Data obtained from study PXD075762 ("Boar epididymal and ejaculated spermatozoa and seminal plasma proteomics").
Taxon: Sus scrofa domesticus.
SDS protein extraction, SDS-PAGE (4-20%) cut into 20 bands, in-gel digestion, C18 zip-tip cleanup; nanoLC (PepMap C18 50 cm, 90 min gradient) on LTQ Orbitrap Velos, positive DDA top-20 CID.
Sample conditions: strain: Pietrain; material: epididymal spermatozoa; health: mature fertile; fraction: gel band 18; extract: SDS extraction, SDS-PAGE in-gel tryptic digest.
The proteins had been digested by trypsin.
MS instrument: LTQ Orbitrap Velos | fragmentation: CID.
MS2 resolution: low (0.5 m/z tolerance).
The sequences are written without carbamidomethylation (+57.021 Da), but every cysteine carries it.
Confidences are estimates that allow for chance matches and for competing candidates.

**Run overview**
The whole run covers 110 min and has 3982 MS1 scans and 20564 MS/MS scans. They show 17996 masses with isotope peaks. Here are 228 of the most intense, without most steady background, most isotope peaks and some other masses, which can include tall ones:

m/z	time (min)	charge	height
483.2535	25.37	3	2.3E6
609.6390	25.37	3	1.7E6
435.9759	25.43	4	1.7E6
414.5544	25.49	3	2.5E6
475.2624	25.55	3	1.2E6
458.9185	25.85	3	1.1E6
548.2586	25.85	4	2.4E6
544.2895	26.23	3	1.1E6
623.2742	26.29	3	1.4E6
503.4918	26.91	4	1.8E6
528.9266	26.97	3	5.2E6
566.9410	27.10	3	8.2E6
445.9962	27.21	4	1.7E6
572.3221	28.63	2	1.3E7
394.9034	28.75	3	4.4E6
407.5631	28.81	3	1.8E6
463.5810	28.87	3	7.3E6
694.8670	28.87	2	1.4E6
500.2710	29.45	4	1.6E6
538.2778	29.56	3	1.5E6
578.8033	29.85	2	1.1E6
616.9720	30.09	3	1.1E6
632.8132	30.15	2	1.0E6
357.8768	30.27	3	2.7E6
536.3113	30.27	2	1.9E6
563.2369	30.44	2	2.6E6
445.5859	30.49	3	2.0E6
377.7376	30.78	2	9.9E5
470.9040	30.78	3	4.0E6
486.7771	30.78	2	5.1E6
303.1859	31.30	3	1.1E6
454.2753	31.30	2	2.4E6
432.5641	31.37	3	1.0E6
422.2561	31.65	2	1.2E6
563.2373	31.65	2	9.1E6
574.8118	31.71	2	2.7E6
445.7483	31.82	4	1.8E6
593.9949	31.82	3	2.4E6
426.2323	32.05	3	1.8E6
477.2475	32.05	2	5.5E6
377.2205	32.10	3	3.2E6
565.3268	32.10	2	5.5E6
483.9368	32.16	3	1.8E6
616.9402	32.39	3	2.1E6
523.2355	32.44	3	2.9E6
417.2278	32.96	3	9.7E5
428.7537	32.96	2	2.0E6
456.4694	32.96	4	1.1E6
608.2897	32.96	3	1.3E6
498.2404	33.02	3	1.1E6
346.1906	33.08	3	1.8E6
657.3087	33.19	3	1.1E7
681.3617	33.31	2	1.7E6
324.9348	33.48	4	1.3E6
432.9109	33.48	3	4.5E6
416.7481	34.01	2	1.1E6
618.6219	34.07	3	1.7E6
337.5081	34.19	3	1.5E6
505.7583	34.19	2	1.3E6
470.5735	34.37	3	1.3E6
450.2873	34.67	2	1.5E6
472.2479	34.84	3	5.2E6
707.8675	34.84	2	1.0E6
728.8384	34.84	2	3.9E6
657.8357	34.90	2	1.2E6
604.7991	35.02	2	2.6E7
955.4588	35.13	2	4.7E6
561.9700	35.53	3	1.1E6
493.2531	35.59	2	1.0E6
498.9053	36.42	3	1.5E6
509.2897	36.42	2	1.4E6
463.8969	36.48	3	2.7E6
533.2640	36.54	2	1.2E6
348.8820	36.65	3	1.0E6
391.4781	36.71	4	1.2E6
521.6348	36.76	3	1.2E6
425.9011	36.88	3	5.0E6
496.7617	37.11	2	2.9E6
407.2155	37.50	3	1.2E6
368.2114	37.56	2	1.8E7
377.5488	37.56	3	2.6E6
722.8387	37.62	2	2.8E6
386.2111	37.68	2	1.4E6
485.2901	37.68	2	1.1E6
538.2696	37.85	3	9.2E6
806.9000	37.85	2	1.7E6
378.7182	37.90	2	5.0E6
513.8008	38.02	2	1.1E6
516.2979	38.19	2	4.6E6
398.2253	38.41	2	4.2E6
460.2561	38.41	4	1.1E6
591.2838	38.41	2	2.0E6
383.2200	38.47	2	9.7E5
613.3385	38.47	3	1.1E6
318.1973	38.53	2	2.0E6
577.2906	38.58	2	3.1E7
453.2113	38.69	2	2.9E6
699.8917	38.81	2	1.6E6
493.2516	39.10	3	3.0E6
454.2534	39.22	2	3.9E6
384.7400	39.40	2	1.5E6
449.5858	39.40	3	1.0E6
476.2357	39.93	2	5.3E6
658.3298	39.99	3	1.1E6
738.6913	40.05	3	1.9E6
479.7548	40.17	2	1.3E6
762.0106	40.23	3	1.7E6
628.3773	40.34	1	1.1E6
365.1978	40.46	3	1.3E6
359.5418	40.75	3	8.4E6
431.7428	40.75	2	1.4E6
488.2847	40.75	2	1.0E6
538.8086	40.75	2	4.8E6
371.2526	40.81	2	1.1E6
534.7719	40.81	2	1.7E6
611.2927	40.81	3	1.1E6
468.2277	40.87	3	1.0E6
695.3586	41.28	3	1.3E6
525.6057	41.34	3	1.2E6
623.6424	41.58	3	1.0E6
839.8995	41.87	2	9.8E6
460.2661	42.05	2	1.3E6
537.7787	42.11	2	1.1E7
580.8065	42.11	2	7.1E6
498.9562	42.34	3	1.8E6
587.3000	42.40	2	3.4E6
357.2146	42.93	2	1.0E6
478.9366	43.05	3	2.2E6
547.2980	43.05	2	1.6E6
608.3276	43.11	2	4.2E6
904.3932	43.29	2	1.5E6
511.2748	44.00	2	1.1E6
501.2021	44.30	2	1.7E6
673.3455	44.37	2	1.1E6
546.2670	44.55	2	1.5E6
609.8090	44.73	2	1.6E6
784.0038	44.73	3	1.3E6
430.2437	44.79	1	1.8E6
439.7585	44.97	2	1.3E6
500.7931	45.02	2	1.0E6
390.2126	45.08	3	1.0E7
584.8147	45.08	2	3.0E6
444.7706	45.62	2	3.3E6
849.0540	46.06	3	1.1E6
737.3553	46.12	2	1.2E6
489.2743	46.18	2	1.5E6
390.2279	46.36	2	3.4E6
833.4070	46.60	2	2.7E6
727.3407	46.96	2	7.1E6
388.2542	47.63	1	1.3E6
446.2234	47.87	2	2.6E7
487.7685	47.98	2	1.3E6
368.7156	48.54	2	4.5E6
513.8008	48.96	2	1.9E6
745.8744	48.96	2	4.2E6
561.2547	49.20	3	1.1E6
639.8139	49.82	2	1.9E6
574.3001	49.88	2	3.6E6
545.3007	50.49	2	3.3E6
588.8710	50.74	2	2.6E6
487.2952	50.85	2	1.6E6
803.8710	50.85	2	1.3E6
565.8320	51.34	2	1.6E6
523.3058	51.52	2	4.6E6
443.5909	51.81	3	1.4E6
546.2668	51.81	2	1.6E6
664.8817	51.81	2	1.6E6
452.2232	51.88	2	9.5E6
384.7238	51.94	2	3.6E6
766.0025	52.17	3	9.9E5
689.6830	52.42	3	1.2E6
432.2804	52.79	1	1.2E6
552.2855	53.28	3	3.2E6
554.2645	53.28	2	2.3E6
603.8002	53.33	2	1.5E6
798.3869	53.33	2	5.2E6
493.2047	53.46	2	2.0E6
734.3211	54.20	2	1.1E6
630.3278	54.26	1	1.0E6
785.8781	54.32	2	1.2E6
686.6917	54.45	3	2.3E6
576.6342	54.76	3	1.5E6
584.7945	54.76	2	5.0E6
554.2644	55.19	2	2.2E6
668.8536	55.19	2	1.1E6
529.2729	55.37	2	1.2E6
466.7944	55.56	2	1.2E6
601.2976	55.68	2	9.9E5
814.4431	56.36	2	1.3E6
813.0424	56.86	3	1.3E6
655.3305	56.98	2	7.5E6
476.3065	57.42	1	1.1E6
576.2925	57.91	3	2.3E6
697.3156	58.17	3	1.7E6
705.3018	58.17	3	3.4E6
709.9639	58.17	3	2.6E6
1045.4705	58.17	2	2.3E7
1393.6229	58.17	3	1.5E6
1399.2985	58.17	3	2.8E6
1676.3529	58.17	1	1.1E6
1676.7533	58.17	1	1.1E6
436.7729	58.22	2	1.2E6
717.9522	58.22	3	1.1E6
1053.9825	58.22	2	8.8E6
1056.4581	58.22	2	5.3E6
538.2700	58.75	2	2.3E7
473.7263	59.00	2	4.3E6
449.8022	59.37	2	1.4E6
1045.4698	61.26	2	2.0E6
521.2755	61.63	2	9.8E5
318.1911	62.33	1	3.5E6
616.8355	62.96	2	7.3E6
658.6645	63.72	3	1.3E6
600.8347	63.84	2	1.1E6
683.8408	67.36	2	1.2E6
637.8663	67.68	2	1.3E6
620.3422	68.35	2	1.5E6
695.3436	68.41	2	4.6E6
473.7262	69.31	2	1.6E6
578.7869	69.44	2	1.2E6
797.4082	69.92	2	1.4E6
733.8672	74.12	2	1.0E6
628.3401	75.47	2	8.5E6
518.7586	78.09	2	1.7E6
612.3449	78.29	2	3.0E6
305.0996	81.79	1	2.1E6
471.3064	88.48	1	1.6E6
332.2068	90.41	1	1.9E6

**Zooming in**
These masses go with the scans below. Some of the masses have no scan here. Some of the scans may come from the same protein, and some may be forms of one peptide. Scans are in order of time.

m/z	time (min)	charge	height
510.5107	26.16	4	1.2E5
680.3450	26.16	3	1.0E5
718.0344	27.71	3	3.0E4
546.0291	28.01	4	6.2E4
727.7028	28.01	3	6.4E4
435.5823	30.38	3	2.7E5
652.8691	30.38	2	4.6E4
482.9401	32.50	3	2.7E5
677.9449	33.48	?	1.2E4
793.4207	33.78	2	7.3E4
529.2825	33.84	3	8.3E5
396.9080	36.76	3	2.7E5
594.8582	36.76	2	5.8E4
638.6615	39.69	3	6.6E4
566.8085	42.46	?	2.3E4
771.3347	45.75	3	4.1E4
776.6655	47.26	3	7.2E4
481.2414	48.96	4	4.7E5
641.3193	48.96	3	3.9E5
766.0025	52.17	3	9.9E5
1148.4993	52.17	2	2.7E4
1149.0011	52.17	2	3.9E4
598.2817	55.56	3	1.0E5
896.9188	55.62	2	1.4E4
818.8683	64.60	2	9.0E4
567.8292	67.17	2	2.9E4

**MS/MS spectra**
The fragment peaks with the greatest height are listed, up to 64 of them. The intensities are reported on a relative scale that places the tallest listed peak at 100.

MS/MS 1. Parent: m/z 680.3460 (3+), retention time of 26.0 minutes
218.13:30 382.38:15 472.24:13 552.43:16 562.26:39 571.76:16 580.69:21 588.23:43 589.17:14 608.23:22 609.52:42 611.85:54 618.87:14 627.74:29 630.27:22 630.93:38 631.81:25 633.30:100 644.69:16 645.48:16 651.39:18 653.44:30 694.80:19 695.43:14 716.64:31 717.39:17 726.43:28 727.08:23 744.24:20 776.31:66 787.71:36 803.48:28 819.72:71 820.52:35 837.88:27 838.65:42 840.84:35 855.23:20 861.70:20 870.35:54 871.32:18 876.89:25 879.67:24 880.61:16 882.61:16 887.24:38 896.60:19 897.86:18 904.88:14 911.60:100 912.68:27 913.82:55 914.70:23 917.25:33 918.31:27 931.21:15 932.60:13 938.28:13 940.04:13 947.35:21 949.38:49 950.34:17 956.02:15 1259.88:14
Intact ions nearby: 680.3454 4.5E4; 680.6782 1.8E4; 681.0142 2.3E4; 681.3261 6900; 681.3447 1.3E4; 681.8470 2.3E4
Peak annotations: 218.13: y2 | 608.23: y5 | 726.43: y12++ | 776.31: y13++ | 819.72: y14++ | 870.35: y15++ | 913.82: y16++ | 609.52: y16+++ | 949.38: y17++ | 633.30: y17+++ | 588.23: b7 | 716.64: b14++ | 911.60: b17++ | 947.35: b18++ | 571.76: b12-H2O++ | 837.88: b16-H2O++ | 580.69: b12++ or y15+++ | 589.17: b7 isotope
Best match: AAASTSVKPIFSRDM(ox)NEAK (almost certain, 98%)
Source protein: NADH dehydrogenase [ubiquinone] 1 alpha subcomplex subunit 6 (A0A8D1W6V0)

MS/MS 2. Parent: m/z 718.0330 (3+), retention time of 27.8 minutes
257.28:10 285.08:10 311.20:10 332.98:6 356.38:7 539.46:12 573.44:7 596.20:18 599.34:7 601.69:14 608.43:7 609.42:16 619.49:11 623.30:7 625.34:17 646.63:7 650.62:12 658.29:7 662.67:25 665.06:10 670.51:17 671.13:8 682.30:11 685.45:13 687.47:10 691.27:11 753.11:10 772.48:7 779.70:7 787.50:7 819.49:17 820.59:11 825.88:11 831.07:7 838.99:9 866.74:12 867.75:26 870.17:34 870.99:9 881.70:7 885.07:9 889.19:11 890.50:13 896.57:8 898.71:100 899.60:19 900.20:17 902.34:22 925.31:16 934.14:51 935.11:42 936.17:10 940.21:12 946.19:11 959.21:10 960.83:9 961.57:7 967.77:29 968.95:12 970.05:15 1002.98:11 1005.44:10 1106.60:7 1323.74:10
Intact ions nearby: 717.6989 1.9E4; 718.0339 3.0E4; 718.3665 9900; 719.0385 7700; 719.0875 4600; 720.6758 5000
Peak annotations: 608.43: y5 | 1323.74: y11 | 662.67: y11++ | 819.49: y14++ | 870.17: y15++ | 898.71: y16++ | 599.34: y16+++ | 934.14: y17++ | 623.30: y17+++ | 1005.44: y19++ | 670.51: y19+++ | 285.08: b4 | 356.38: b5 | 772.48: b16++ | 967.77: b19++ | 1002.98: b20++ | 682.30: b9-H2O | 573.44: a8
Best match: AAAAAGTSVKPIFSRDM(ox)NEAK picked at isotope +1 (almost certain, 98%)
Source protein: a variant or close relative of NADH dehydrogenase [ubiquinone] 1 alpha subcomplex subunit 6 (A0A8D1W6V0)

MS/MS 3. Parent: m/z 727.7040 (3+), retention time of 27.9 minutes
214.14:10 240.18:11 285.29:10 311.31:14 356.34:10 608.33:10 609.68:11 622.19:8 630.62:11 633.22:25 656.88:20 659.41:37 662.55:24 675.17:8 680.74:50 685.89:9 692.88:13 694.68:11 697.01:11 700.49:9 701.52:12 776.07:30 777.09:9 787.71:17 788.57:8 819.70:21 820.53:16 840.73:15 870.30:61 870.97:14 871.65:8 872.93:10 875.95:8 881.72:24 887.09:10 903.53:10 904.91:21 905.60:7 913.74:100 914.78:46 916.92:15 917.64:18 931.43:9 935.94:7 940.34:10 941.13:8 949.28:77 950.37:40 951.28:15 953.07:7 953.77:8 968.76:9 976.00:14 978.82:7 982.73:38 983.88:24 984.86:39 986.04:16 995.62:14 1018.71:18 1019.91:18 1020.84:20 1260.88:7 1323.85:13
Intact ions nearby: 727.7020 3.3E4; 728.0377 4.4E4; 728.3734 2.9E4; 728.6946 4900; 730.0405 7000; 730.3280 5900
Compared with scan 1, the neutral mass is about 142.07 Da heavier. Shared peaks include scan 1's y13++, y14++, y15++, y16++, y16+++, y17++ and y17+++. Moved by the same mass, divided by the ion's charge: scan 1's b14++ to 787.71 (b16++ here), b17++ to 982.73 (b19++ here).
Peak annotations: 662.55: y11++ | 776.07: y13++ | 819.70: y14++ | 870.30: y15++ | 913.74: y16++ | 609.68: y16+++ | 949.28: y17++ | 633.22: y17+++ | 984.86: y18++ | 656.88: y18+++ | 1019.91: y19++ | 680.74: y19+++ | 214.14: b3 | 285.29: b4 | 356.34: b5 | 787.71: b16++ | 982.73: b19++ | 608.33: y5 or b13++
Best match: AAAAASTSVKPIFSRDM(ox)NEAK (almost certain, 99%)
Source protein: NADH dehydrogenase [ubiquinone] 1 alpha subcomplex subunit 6 (A0A8D1W6V0)

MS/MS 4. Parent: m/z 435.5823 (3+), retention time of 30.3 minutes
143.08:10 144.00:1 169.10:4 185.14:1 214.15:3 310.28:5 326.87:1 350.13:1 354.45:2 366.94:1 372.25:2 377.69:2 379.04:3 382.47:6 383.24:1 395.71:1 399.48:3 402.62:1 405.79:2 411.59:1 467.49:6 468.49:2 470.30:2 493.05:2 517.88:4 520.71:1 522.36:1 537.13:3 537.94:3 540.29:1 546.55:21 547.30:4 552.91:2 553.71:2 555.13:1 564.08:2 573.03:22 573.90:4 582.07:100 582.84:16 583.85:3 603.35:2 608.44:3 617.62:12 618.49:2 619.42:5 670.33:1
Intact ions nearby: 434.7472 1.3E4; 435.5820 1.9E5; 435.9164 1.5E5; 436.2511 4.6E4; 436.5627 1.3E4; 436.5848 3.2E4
Peak annotations: 619.42: y5 | 310.28: y5++ | 467.49: y8++ | 517.88: y9++ | 546.55: y10++ | 582.07: y11++ | 617.62: y12++ | 143.08: b2 | 214.15: b3 | 573.03: y11-H2O++
Best match: AAAGTSVKPIFSR (almost certain, 99%)
Source protein: a variant or close relative of NADH dehydrogenase [ubiquinone] 1 alpha subcomplex subunit 6 (A0A8D1W6V0)

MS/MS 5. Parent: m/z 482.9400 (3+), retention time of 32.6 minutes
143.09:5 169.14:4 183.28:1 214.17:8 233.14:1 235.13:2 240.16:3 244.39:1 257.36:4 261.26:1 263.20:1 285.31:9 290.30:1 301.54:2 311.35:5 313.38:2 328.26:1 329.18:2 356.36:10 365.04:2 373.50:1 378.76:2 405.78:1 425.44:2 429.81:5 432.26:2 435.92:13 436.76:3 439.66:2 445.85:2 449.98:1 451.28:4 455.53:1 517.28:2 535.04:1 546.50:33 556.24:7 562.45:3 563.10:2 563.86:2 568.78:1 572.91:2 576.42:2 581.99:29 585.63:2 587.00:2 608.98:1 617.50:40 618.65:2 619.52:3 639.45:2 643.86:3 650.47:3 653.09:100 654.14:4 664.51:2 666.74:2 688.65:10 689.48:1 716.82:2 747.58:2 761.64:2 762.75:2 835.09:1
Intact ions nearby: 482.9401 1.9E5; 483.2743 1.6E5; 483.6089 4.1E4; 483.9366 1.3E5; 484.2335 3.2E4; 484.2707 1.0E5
Relative to scan 4, the neutral mass is about 142.07 Da heavier. Recurring here: scan 4's b3, y5, y10++, y11++ and y12++. Shifted by that mass: scan 4's b2 to 285.31 (b4 here).
Peak annotations: 619.52: y5 | 747.58: y6 | 546.50: y10++ | 581.99: y11++ | 617.50: y12++ | 653.09: y13++ | 435.92: y13+++ | 688.65: y14++ | 214.17: b3 | 285.31: b4 | 356.36: b5
Best match: AAAAAGTSVKPIFSR (almost certain, 99%)
Source protein: a variant or close relative of NADH dehydrogenase [ubiquinone] 1 alpha subcomplex subunit 6 (A0A8D1W6V0)

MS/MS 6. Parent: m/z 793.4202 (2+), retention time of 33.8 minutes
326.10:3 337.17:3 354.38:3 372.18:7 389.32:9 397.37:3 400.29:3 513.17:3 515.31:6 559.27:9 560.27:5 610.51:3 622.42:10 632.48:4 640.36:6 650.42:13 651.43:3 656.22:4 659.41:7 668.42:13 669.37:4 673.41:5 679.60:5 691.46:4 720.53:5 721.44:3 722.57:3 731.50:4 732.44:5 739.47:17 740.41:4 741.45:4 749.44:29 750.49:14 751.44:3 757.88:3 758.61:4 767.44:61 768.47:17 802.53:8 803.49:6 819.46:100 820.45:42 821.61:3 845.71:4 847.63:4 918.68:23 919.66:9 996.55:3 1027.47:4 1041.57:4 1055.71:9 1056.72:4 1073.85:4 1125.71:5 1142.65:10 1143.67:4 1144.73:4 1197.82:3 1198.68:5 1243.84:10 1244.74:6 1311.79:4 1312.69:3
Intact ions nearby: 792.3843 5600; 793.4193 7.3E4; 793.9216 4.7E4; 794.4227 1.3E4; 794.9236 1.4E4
Peak annotations: 389.32: y3 | 559.27: y5 | 722.57: y6 | 819.46: y7 | 918.68: y8 | 1055.71: y9 | 1142.65: y10 | 1243.84: y11 | 622.42: y11++ | 668.42: b7 | 767.44: b8 | 1027.47: b10 | 1197.82: b12 | 1311.79: b13 | 372.18: y3-NH3 | 802.53: y7-NH3 | 1125.71: y10-NH3 | 650.42: b7-H2O | 749.44: b8-H2O | 739.47: a8 | 651.43: b7-H2O isotope | 669.37: b7 isotope | 750.49: b8-H2O isotope | 768.47: b8 isotope | 820.45: y7 isotope | 919.66: y8 isotope | 1143.67: y10 isotope | 1244.74: y11 isotope | 1312.69: b13 isotope
Best match: AGTITSHVPYGINQK (almost certain, 99%)
Source protein: Cytosolic 5'-nucleotidase 1B (LOC100516797, A0A4X1U7R5)

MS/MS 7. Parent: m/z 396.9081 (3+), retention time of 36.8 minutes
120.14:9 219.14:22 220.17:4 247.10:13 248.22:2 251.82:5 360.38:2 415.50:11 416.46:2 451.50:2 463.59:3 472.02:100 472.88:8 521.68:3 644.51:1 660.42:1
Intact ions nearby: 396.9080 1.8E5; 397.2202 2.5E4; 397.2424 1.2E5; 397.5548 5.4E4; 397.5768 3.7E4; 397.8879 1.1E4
Peak annotations: 644.51: y5 | 415.50: y7++ | 472.02: y8++ | 521.68: y9++ | 247.10: b2 | 360.38: b3 | 219.14: a2 | 120.14: imm(F)
Best match: FVLGKQEVIR (almost certain, 99%)
Source protein: peptidylprolyl isomerase (FKBP1A, Q2VTP6)

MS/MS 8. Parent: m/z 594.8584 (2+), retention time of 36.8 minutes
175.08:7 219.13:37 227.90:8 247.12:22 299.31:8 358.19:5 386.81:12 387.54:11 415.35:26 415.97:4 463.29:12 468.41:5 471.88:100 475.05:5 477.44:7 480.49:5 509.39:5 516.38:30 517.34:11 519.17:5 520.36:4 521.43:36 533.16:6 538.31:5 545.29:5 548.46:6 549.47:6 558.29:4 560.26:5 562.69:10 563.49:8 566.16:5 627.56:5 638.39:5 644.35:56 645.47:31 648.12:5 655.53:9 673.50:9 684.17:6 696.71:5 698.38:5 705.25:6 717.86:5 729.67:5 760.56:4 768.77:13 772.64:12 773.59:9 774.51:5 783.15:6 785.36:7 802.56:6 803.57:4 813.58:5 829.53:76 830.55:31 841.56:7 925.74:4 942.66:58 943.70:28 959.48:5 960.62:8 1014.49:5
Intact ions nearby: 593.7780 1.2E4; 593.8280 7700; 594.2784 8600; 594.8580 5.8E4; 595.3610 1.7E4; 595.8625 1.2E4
The same neutral mass as scan 7, in a different charge state and at about the same time. Shared peaks include scan 7's b2, y5, y7++, y8++ and y9++.
Peak annotations: 175.08: y1 | 516.38: y4 | 644.35: y5 | 772.64: y6 | 386.81: y6++ | 829.53: y7 | 415.35: y7++ | 942.66: y8 | 471.88: y8++ | 521.43: y9++ | 247.12: b2 | 545.29: b5 | 673.50: b6 | 802.56: b7 | 655.53: b6-H2O | 219.13: a2 | 517.34: y4 isotope | 645.47: y5 isotope | 830.55: y7 isotope | 943.70: y8 isotope
Best match: FVLGKQEVIR (almost certain, 99%)
Source protein: peptidylprolyl isomerase (FKBP1A, Q2VTP6)

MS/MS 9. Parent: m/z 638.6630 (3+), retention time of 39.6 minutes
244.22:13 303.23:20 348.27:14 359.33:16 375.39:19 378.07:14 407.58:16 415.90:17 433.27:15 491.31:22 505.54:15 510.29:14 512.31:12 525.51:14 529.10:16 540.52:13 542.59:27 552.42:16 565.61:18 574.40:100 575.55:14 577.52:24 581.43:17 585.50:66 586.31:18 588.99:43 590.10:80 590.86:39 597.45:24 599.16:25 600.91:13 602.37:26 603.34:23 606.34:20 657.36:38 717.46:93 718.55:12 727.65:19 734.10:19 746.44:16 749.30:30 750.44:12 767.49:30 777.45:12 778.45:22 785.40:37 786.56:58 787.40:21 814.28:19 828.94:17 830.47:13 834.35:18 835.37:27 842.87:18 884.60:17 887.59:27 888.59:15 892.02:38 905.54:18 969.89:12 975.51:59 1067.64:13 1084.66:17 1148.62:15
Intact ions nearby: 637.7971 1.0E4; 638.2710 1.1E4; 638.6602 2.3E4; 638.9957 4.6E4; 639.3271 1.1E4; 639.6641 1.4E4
Peak annotations: 717.46: y6 | 359.33: y6++ | 830.47: y7 | 415.90: y7++ | 887.59: y8 | 574.40: y10++ | 786.56: y14++ | 842.87: y15++ | 767.49: b8 | 1084.66: b11 | 785.40: b15++ | 585.50: y5-H2O | 505.54: b10-H2O++ | 586.31: y5-H2O isotope | 718.55: y6 isotope | 888.59: y8 isotope
Best match: AGTITSHVPYGINQ(deam)KVNN (about even, 40%); else AGTITSHVPYGIN(deam)QKVNN (less likely, 30%); else AGTITSHVPYGINQKVN(deam)N (less likely, 20%); else AGTITSHVPYGINQKVNN(deam) (less likely, 10%)
Same sequence; the site is what is uncertain.
Source protein: Cytosolic 5'-nucleotidase 1B (LOC100516797, A0A4X1U7R5)

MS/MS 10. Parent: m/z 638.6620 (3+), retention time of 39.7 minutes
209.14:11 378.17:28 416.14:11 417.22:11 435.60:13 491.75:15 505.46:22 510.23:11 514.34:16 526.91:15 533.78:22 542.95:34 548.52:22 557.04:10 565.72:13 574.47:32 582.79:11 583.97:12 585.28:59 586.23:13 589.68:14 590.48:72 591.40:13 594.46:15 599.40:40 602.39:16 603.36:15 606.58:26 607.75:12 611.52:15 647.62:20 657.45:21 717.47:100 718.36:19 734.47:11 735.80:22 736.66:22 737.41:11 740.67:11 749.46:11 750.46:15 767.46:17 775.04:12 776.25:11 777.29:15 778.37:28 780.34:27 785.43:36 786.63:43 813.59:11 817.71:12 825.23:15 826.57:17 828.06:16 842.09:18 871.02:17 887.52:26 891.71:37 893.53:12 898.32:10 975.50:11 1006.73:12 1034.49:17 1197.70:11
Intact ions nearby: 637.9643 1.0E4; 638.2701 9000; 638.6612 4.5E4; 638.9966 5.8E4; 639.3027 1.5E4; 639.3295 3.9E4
Compared with scan 6, this peptide measures about 328.14 Da heavier. The peaks in common include scan 6's b8 and b12. Shifted by that mass, divided by the ion's charge: scan 6's y3 to 717.47 (y6 here), y5 to 887.52 (y8 here), y11++ to 786.63 (y14++ here).
Peak annotations: 717.47: y6 | 887.52: y8 | 574.47: y10++ | 735.80: y13++ | 786.63: y14++ | 893.53: y16++ | 767.46: b8 | 514.34: b10++ | 542.95: b11++ | 1197.70: b12 | 599.40: b12++ | 891.71: b17++ | 585.28: y5-H2O | 749.46: b8-H2O | 505.46: b10-H2O++ | 533.78: b11-H2O++ | 590.48: b12-H2O++ | 586.23: y5-H2O isotope | 718.36: y6 isotope
Best match: AGTITSHVPYGINQKVN(deam)N (about even, 55%); else AGTITSHVPYGINQ(deam)KVNN (less likely, 20%); else AGTITSHVPYGIN(deam)QKVNN (less likely, 20%)
Same sequence; the site is what is uncertain.
Source protein: Cytosolic 5'-nucleotidase 1B (LOC100516797, A0A4X1U7R5)

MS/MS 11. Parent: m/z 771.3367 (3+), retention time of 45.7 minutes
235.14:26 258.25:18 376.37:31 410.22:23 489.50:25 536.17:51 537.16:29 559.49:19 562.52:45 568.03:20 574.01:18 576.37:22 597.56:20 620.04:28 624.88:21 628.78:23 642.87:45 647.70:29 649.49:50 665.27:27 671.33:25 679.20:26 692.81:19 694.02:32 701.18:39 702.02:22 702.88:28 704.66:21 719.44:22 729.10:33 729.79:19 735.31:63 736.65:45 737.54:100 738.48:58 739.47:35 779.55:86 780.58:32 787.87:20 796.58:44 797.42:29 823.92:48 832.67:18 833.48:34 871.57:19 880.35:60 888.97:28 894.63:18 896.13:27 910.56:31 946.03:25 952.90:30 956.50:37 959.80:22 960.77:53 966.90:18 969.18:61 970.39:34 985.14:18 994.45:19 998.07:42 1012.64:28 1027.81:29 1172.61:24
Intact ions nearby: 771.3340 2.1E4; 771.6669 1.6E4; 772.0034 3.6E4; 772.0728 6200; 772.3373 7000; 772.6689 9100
Peak annotations: none made
Best match: none found

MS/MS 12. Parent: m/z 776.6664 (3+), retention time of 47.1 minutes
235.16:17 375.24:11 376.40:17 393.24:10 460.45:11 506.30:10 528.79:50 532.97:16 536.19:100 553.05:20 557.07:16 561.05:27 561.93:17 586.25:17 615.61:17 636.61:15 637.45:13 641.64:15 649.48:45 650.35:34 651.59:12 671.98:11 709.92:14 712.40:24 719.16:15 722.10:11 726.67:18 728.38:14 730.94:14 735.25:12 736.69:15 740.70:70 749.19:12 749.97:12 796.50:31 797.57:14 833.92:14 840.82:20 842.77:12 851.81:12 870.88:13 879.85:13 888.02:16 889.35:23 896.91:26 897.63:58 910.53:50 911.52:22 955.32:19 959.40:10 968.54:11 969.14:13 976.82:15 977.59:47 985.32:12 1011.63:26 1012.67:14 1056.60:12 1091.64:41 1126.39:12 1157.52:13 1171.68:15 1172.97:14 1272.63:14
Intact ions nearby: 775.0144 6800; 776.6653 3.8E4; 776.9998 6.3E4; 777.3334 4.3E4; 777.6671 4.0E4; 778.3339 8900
Peak annotations: 376.40: y3 | 536.19: y4 | 649.48: y5 | 796.50: y6 | 910.53: y7 | 1011.63: y8 | 506.30: y8++ | 1171.68: y9 | 586.25: y9++ | 1272.63: y10 | 235.16: b2 | 393.24: b4 | 955.32: b8 | 1056.60: b9 | 528.79: b9++ | 1157.52: b10 | 709.92: b12++ | 840.82: b14++ | 896.91: b15++ | 976.82: b16++ | 1091.64: b18++ | 375.24: b4-H2O | 888.02: b15-H2O++ | 797.57: y6 isotope | 911.52: y7 isotope | 1012.67: y8 isotope
Best match: HPSAPSCW(diox)TTCTNFLCTQK (highly likely, 85%)
Source protein: Proteolipid protein 2 (A0A8D1NYW4)

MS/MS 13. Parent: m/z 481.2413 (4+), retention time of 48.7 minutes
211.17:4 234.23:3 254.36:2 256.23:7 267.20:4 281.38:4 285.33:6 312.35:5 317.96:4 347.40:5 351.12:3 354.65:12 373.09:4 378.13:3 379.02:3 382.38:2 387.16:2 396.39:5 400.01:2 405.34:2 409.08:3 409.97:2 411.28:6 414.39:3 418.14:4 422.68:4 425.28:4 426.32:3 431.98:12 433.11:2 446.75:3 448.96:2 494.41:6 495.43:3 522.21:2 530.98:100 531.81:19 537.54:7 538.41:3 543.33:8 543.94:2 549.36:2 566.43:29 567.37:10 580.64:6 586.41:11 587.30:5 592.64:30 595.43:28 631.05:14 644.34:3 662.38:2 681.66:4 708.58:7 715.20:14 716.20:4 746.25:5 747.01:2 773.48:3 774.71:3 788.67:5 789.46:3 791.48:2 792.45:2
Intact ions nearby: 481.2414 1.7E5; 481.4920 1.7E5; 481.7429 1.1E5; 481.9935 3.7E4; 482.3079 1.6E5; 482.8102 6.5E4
Peak annotations: 234.23: y2 | 347.40: y3 | 494.41: y4 | 530.98: y9++ | 354.65: y9+++ | 566.43: y10++ | 631.05: y11++ | 592.64: y15+++ | 662.38: b5 | 791.48: b6 | 431.98: b7++ | 715.20: b12++ | 543.33: b4-H2O | 267.20: a2
Best match: FFHETEAPRPTDFLSK (almost certain, 99%)
Source protein: NADH dehydrogenase [ubiquinone] 1 alpha subcomplex subunit 6 (A0A8D1W6V0)

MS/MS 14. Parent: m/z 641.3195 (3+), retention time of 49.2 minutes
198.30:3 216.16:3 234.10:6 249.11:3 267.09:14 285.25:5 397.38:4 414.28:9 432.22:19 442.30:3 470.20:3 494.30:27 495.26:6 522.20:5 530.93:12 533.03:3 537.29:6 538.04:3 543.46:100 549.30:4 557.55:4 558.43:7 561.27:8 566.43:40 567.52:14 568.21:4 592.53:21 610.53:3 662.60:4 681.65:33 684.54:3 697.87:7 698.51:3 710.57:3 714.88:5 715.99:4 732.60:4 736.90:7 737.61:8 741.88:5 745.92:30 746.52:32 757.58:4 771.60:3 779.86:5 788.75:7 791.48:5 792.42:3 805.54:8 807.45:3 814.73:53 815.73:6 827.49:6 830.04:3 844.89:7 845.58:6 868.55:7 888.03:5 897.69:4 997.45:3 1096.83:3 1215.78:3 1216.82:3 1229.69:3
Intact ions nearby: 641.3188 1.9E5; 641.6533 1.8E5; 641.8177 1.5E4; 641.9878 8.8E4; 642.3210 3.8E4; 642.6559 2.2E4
The same neutral mass as scan 13, at another charge and at about the same time. Recurring here: scan 13's b6, b12++, y2, y4, y9++, y10++ and y15+++.
Peak annotations: 234.10: y2 | 494.30: y4 | 710.57: y6 | 807.45: y7 | 530.93: y9++ | 566.43: y10++ | 681.65: y12++ | 745.92: y13++ | 814.73: y14++ | 543.46: y14+++ | 888.03: y15++ | 592.53: y15+++ | 432.22: b3 | 561.27: b4 | 791.48: b6 | 714.88: b12++ | 844.89: b14++ | 216.16: y2-H2O | 414.28: b3-H2O | 267.09: a2 | 495.26: y4 isotope | 792.42: b6 isotope
Best match: FFHETEAPRPTDFLSK (almost certain, 99%)
Source protein: NADH dehydrogenase [ubiquinone] 1 alpha subcomplex subunit 6 (A0A8D1W6V0)

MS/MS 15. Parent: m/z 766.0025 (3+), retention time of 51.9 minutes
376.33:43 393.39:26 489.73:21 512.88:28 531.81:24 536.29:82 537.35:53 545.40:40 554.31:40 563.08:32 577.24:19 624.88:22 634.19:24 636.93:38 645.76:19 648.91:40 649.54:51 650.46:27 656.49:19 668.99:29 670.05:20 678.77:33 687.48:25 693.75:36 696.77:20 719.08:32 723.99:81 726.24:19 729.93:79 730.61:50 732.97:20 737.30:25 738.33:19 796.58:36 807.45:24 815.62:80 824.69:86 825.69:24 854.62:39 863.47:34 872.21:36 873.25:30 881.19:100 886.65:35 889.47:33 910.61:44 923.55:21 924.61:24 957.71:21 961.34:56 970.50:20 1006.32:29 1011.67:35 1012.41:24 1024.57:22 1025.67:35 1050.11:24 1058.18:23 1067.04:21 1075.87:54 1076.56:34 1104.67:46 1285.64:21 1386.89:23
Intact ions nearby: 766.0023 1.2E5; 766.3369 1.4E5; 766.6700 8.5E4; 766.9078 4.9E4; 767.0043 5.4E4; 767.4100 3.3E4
Relative to scan 12, the neutral mass is about 31.99 Da lighter. Shared peaks include scan 12's b4, y3, y4, y5, y6, y7 and y8. Shifted by that mass, divided by the ion's charge: scan 12's b8 to 923.55, b9 to 1024.57, b9++ to 512.88, b12++ to 693.75, b14++ to 824.69.
Peak annotations: 376.33: y3 | 536.29: y4 | 649.54: y5 | 796.58: y6 | 910.61: y7 | 1011.67: y8 | 636.93: y10++ | 687.48: y11++ | 393.39: b4 | 737.30: b7 | 923.55: b8 | 1024.57: b9 | 512.88: b9++ | 1285.64: b11 | 693.75: b12++ | 824.69: b14++ | 881.19: b15++ | 961.34: b16++ | 1075.87: b18++ | 872.21: b15-H2O++ | 650.46: y5 isotope
Best match: HPSAPSCWTTCTNFLCTQK (almost certain, 99%)
Source protein: Proteolipid protein 2 (A0A8D1NYW4)

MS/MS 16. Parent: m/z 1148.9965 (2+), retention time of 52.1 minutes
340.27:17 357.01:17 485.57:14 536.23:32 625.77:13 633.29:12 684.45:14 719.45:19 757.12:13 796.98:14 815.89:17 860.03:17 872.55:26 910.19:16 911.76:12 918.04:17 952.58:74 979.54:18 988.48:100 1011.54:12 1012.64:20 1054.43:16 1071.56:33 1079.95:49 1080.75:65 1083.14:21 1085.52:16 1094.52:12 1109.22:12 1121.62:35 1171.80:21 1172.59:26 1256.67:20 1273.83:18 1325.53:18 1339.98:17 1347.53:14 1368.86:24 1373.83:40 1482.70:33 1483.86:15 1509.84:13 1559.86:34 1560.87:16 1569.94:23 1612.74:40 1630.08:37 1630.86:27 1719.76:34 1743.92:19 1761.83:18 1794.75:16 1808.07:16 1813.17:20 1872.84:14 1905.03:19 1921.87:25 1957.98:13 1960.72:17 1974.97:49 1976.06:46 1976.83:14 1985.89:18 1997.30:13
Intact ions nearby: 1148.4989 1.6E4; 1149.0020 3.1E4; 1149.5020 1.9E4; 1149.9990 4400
Peak annotations: 536.23: y4 | 1012.64: y8 | 1172.59: y9 | 1273.83: y10 | 1808.07: y14 | 1905.03: y15 | 988.48: y16++ | 1080.75: y18++ | 1761.83: b15 | 1921.87: b16 | 1256.67: y10-NH3 | 1957.98: y16-H2O | 1071.56: y18-H2O++ | 719.45: b7-H2O | 1743.92: b15-H2O
Best match: HPSAPSCWTTCTN(deam)FLCTQK (about even, 45%); else HPSAPSCWTTCTNFLCTQK picked at isotope +1 (less likely, 15%); else HPSAPSCWTTCTNFLCTQ(deam)K (less likely, 10%)
Source protein: Proteolipid protein 2 (A0A8D1NYW4), if the peptide is right

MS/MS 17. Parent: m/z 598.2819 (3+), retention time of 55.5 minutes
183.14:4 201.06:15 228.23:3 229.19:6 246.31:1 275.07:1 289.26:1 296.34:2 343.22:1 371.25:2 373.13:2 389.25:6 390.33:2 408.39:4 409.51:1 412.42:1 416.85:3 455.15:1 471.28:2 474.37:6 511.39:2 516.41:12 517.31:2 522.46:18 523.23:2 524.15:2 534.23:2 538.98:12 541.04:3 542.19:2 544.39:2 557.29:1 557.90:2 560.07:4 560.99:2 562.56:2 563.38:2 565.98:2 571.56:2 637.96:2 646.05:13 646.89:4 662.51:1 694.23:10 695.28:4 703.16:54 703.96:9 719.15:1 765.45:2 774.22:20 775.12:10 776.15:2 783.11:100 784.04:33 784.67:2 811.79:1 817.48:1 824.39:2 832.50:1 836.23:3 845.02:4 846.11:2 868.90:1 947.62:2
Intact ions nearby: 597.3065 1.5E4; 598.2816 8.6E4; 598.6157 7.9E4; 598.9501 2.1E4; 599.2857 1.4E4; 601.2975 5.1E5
Peak annotations: 534.23: y4 | 296.34: y5++ | 416.85: y7++ | 474.37: y8++ | 538.98: y9++ | 646.05: y11++ | 703.16: y12++ | 783.11: y13++ | 522.46: y13+++ | 229.19: b2 | 389.25: b3 | 371.25: b3-H2O | 201.06: a2 | 516.41: y4-H2O or y13-H2O+++ | 694.23: y12-H2O++ or y12-NH3++ | 774.22: y13-H2O++ or y13-NH3++ | 390.33: b3 isotope
Best match: DLCNTLEDQLGACKR (almost certain, 99%)
Source protein: Beta-defensin-like domain-containing protein (A0A4X1TQ13)

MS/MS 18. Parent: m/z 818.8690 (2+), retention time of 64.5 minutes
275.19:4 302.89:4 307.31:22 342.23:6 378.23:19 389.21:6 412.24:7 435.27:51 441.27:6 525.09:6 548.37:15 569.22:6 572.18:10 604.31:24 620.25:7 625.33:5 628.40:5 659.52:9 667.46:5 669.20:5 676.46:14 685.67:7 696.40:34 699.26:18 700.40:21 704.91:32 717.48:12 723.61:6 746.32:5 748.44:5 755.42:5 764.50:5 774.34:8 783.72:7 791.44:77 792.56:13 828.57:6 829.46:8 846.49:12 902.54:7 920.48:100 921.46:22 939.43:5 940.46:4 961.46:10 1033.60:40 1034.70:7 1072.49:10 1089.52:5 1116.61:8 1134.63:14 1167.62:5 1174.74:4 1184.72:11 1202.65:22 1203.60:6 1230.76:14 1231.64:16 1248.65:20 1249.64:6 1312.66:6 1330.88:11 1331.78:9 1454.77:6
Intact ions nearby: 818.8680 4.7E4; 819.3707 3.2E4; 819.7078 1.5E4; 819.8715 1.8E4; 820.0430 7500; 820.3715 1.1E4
Against scan 17, this peptide measures about 156.10 Da lighter. Shared peaks include that scan's b3. Shifted by that mass, divided by the ion's charge: that scan's y4 to 378.23 (y3 here), y13++ to 704.91 (y12++ here).
Peak annotations: 307.31: y2 | 378.23: y3 | 435.27: y4 | 548.37: y5 | 676.46: y6 | 791.44: y7 | 920.48: y8 | 1033.60: y9 | 1134.63: y10 | 1248.65: y11 | 704.91: y12++ | 389.21: b3 | 604.31: b5 | 717.48: b6 | 846.49: b7 | 961.46: b8 | 1089.52: b9 | 1202.65: b10 | 774.34: y7-NH3 | 902.54: y8-H2O | 1116.61: y10-H2O | 699.26: b6-H2O | 700.40: b6-NH3 | 828.57: b7-H2O | 829.46: b7-NH3 | 1072.49: b9-NH3 | 1184.72: b10-H2O | 1312.66: b12-H2O | 1231.64: y11-NH3 or a11 | 792.56: y7 isotope | 921.46: y8 isotope | 1034.70: y9 isotope | 1203.60: b10 isotope | 1249.64: y11 isotope
Best match: DLCNTLEDQLGACK (almost certain, 99%)
Source protein: Beta-defensin-like domain-containing protein (A0A4X1TQ13)

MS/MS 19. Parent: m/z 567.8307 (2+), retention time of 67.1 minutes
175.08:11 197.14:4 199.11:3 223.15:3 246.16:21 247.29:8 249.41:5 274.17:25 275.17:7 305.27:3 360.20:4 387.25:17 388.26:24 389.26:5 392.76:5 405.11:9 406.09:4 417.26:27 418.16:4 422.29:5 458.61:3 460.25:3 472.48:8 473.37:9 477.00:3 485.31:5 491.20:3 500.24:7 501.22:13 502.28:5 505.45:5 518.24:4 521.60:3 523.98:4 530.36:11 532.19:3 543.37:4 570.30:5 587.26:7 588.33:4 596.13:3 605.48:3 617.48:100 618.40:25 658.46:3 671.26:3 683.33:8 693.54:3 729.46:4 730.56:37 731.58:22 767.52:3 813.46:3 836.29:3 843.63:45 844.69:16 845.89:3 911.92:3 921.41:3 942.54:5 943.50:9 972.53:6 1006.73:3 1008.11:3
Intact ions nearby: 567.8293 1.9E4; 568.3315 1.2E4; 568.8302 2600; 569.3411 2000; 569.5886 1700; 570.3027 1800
Peak annotations: 175.08: y1 | 417.26: y3 | 530.36: y4 | 617.48: y5 | 730.56: y6 | 843.63: y7 | 1006.73: y8 | 405.11: b3 | 518.24: b4 | 605.48: b5 | 274.17: b2-H2O | 387.25: b3-H2O | 388.26: b3-NH3 | 500.24: b4-H2O | 501.22: b4-NH3 | 587.26: b5-H2O | 813.46: b7-H2O | 942.54: b8-H2O | 943.50: b8-NH3 | 389.26: b3-NH3 isotope | 418.16: y3 isotope | 502.28: b4-NH3 isotope | 618.40: y5 isotope | 731.58: y6 isotope | 844.69: y7 isotope
Best match: QYLISILER (almost certain, 99%)
Source protein: Pseudouridine synthase 7 (PUS7, A0A8D0SMS0)

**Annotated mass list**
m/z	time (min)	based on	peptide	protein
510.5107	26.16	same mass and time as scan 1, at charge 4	AAASTSVKPIFSRDM(ox)NEAK	NADH dehydrogenase [ubiquinone] 1 alpha subcomplex subunit 6 (A0A8D1W6V0)
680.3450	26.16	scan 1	AAASTSVKPIFSRDM(ox)NEAK	NADH dehydrogenase [ubiquinone] 1 alpha subcomplex subunit 6 (A0A8D1W6V0)
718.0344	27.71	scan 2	AAAAAGTSVKPIFSRDM(ox)NEAK picked at isotope +1	a variant or close relative of NADH dehydrogenase [ubiquinone] 1 alpha subcomplex subunit 6 (A0A8D1W6V0)
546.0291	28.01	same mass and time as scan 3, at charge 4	AAAAASTSVKPIFSRDM(ox)NEAK	NADH dehydrogenase [ubiquinone] 1 alpha subcomplex subunit 6 (A0A8D1W6V0)
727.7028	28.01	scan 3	AAAAASTSVKPIFSRDM(ox)NEAK	NADH dehydrogenase [ubiquinone] 1 alpha subcomplex subunit 6 (A0A8D1W6V0)
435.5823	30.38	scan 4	AAAGTSVKPIFSR	a variant or close relative of NADH dehydrogenase [ubiquinone] 1 alpha subcomplex subunit 6 (A0A8D1W6V0)
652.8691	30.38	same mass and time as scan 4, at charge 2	AAAGTSVKPIFSR	a variant or close relative of NADH dehydrogenase [ubiquinone] 1 alpha subcomplex subunit 6 (A0A8D1W6V0)
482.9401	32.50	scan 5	AAAAAGTSVKPIFSR	a variant or close relative of NADH dehydrogenase [ubiquinone] 1 alpha subcomplex subunit 6 (A0A8D1W6V0)
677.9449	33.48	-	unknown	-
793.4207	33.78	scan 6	AGTITSHVPYGINQK	Cytosolic 5'-nucleotidase 1B (A0A4X1U7R5)
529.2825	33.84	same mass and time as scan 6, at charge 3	AGTITSHVPYGINQK	Cytosolic 5'-nucleotidase 1B (A0A4X1U7R5)
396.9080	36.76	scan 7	FVLGKQEVIR	FKBP1A
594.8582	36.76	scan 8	FVLGKQEVIR	FKBP1A
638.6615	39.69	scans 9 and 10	AGTITSHVPYGINQKVN(deam)N (site uncertain)	Cytosolic 5'-nucleotidase 1B (A0A4X1U7R5)
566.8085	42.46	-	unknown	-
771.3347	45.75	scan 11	unknown	-
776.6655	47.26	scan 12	HPSAPSCW(diox)TTCTNFLCTQK	Proteolipid protein 2 (A0A8D1NYW4)
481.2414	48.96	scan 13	FFHETEAPRPTDFLSK	NADH dehydrogenase [ubiquinone] 1 alpha subcomplex subunit 6 (A0A8D1W6V0)
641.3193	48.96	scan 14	FFHETEAPRPTDFLSK	NADH dehydrogenase [ubiquinone] 1 alpha subcomplex subunit 6 (A0A8D1W6V0)
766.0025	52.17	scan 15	HPSAPSCWTTCTNFLCTQK	Proteolipid protein 2 (A0A8D1NYW4)
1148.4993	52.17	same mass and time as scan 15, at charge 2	HPSAPSCWTTCTNFLCTQK	Proteolipid protein 2 (A0A8D1NYW4)
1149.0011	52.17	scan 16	HPSAPSCWTTCTN(deam)FLCTQK (only a guess)	Proteolipid protein 2 (A0A8D1NYW4), if the peptide is right
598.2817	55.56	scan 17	DLCNTLEDQLGACKR	Beta-defensin-like domain-containing protein (A0A4X1TQ13)
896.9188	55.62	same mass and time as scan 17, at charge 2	DLCNTLEDQLGACKR	Beta-defensin-like domain-containing protein (A0A4X1TQ13)
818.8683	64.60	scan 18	DLCNTLEDQLGACK	Beta-defensin-like domain-containing protein (A0A4X1TQ13)
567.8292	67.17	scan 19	QYLISILER	PUS7

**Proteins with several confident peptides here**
- Scans 1, 2, 3, 4, 5, 13 and 14: 6 peptides of NADH dehydrogenase [ubiquinone] 1 alpha subcomplex subunit 6 (A0A8D1W6V0) or of its close relatives.
- Scans 6, 9 and 10: 2 peptides of Cytosolic 5'-nucleotidase 1B (LOC100516797, A0A4X1U7R5). These scans cover residues 614-631 of its 631 residues.
- Scans 17 and 18: 2 peptides of Beta-defensin-like domain-containing protein (A0A4X1TQ13). These scans cover residues 88-102 of its 134 residues.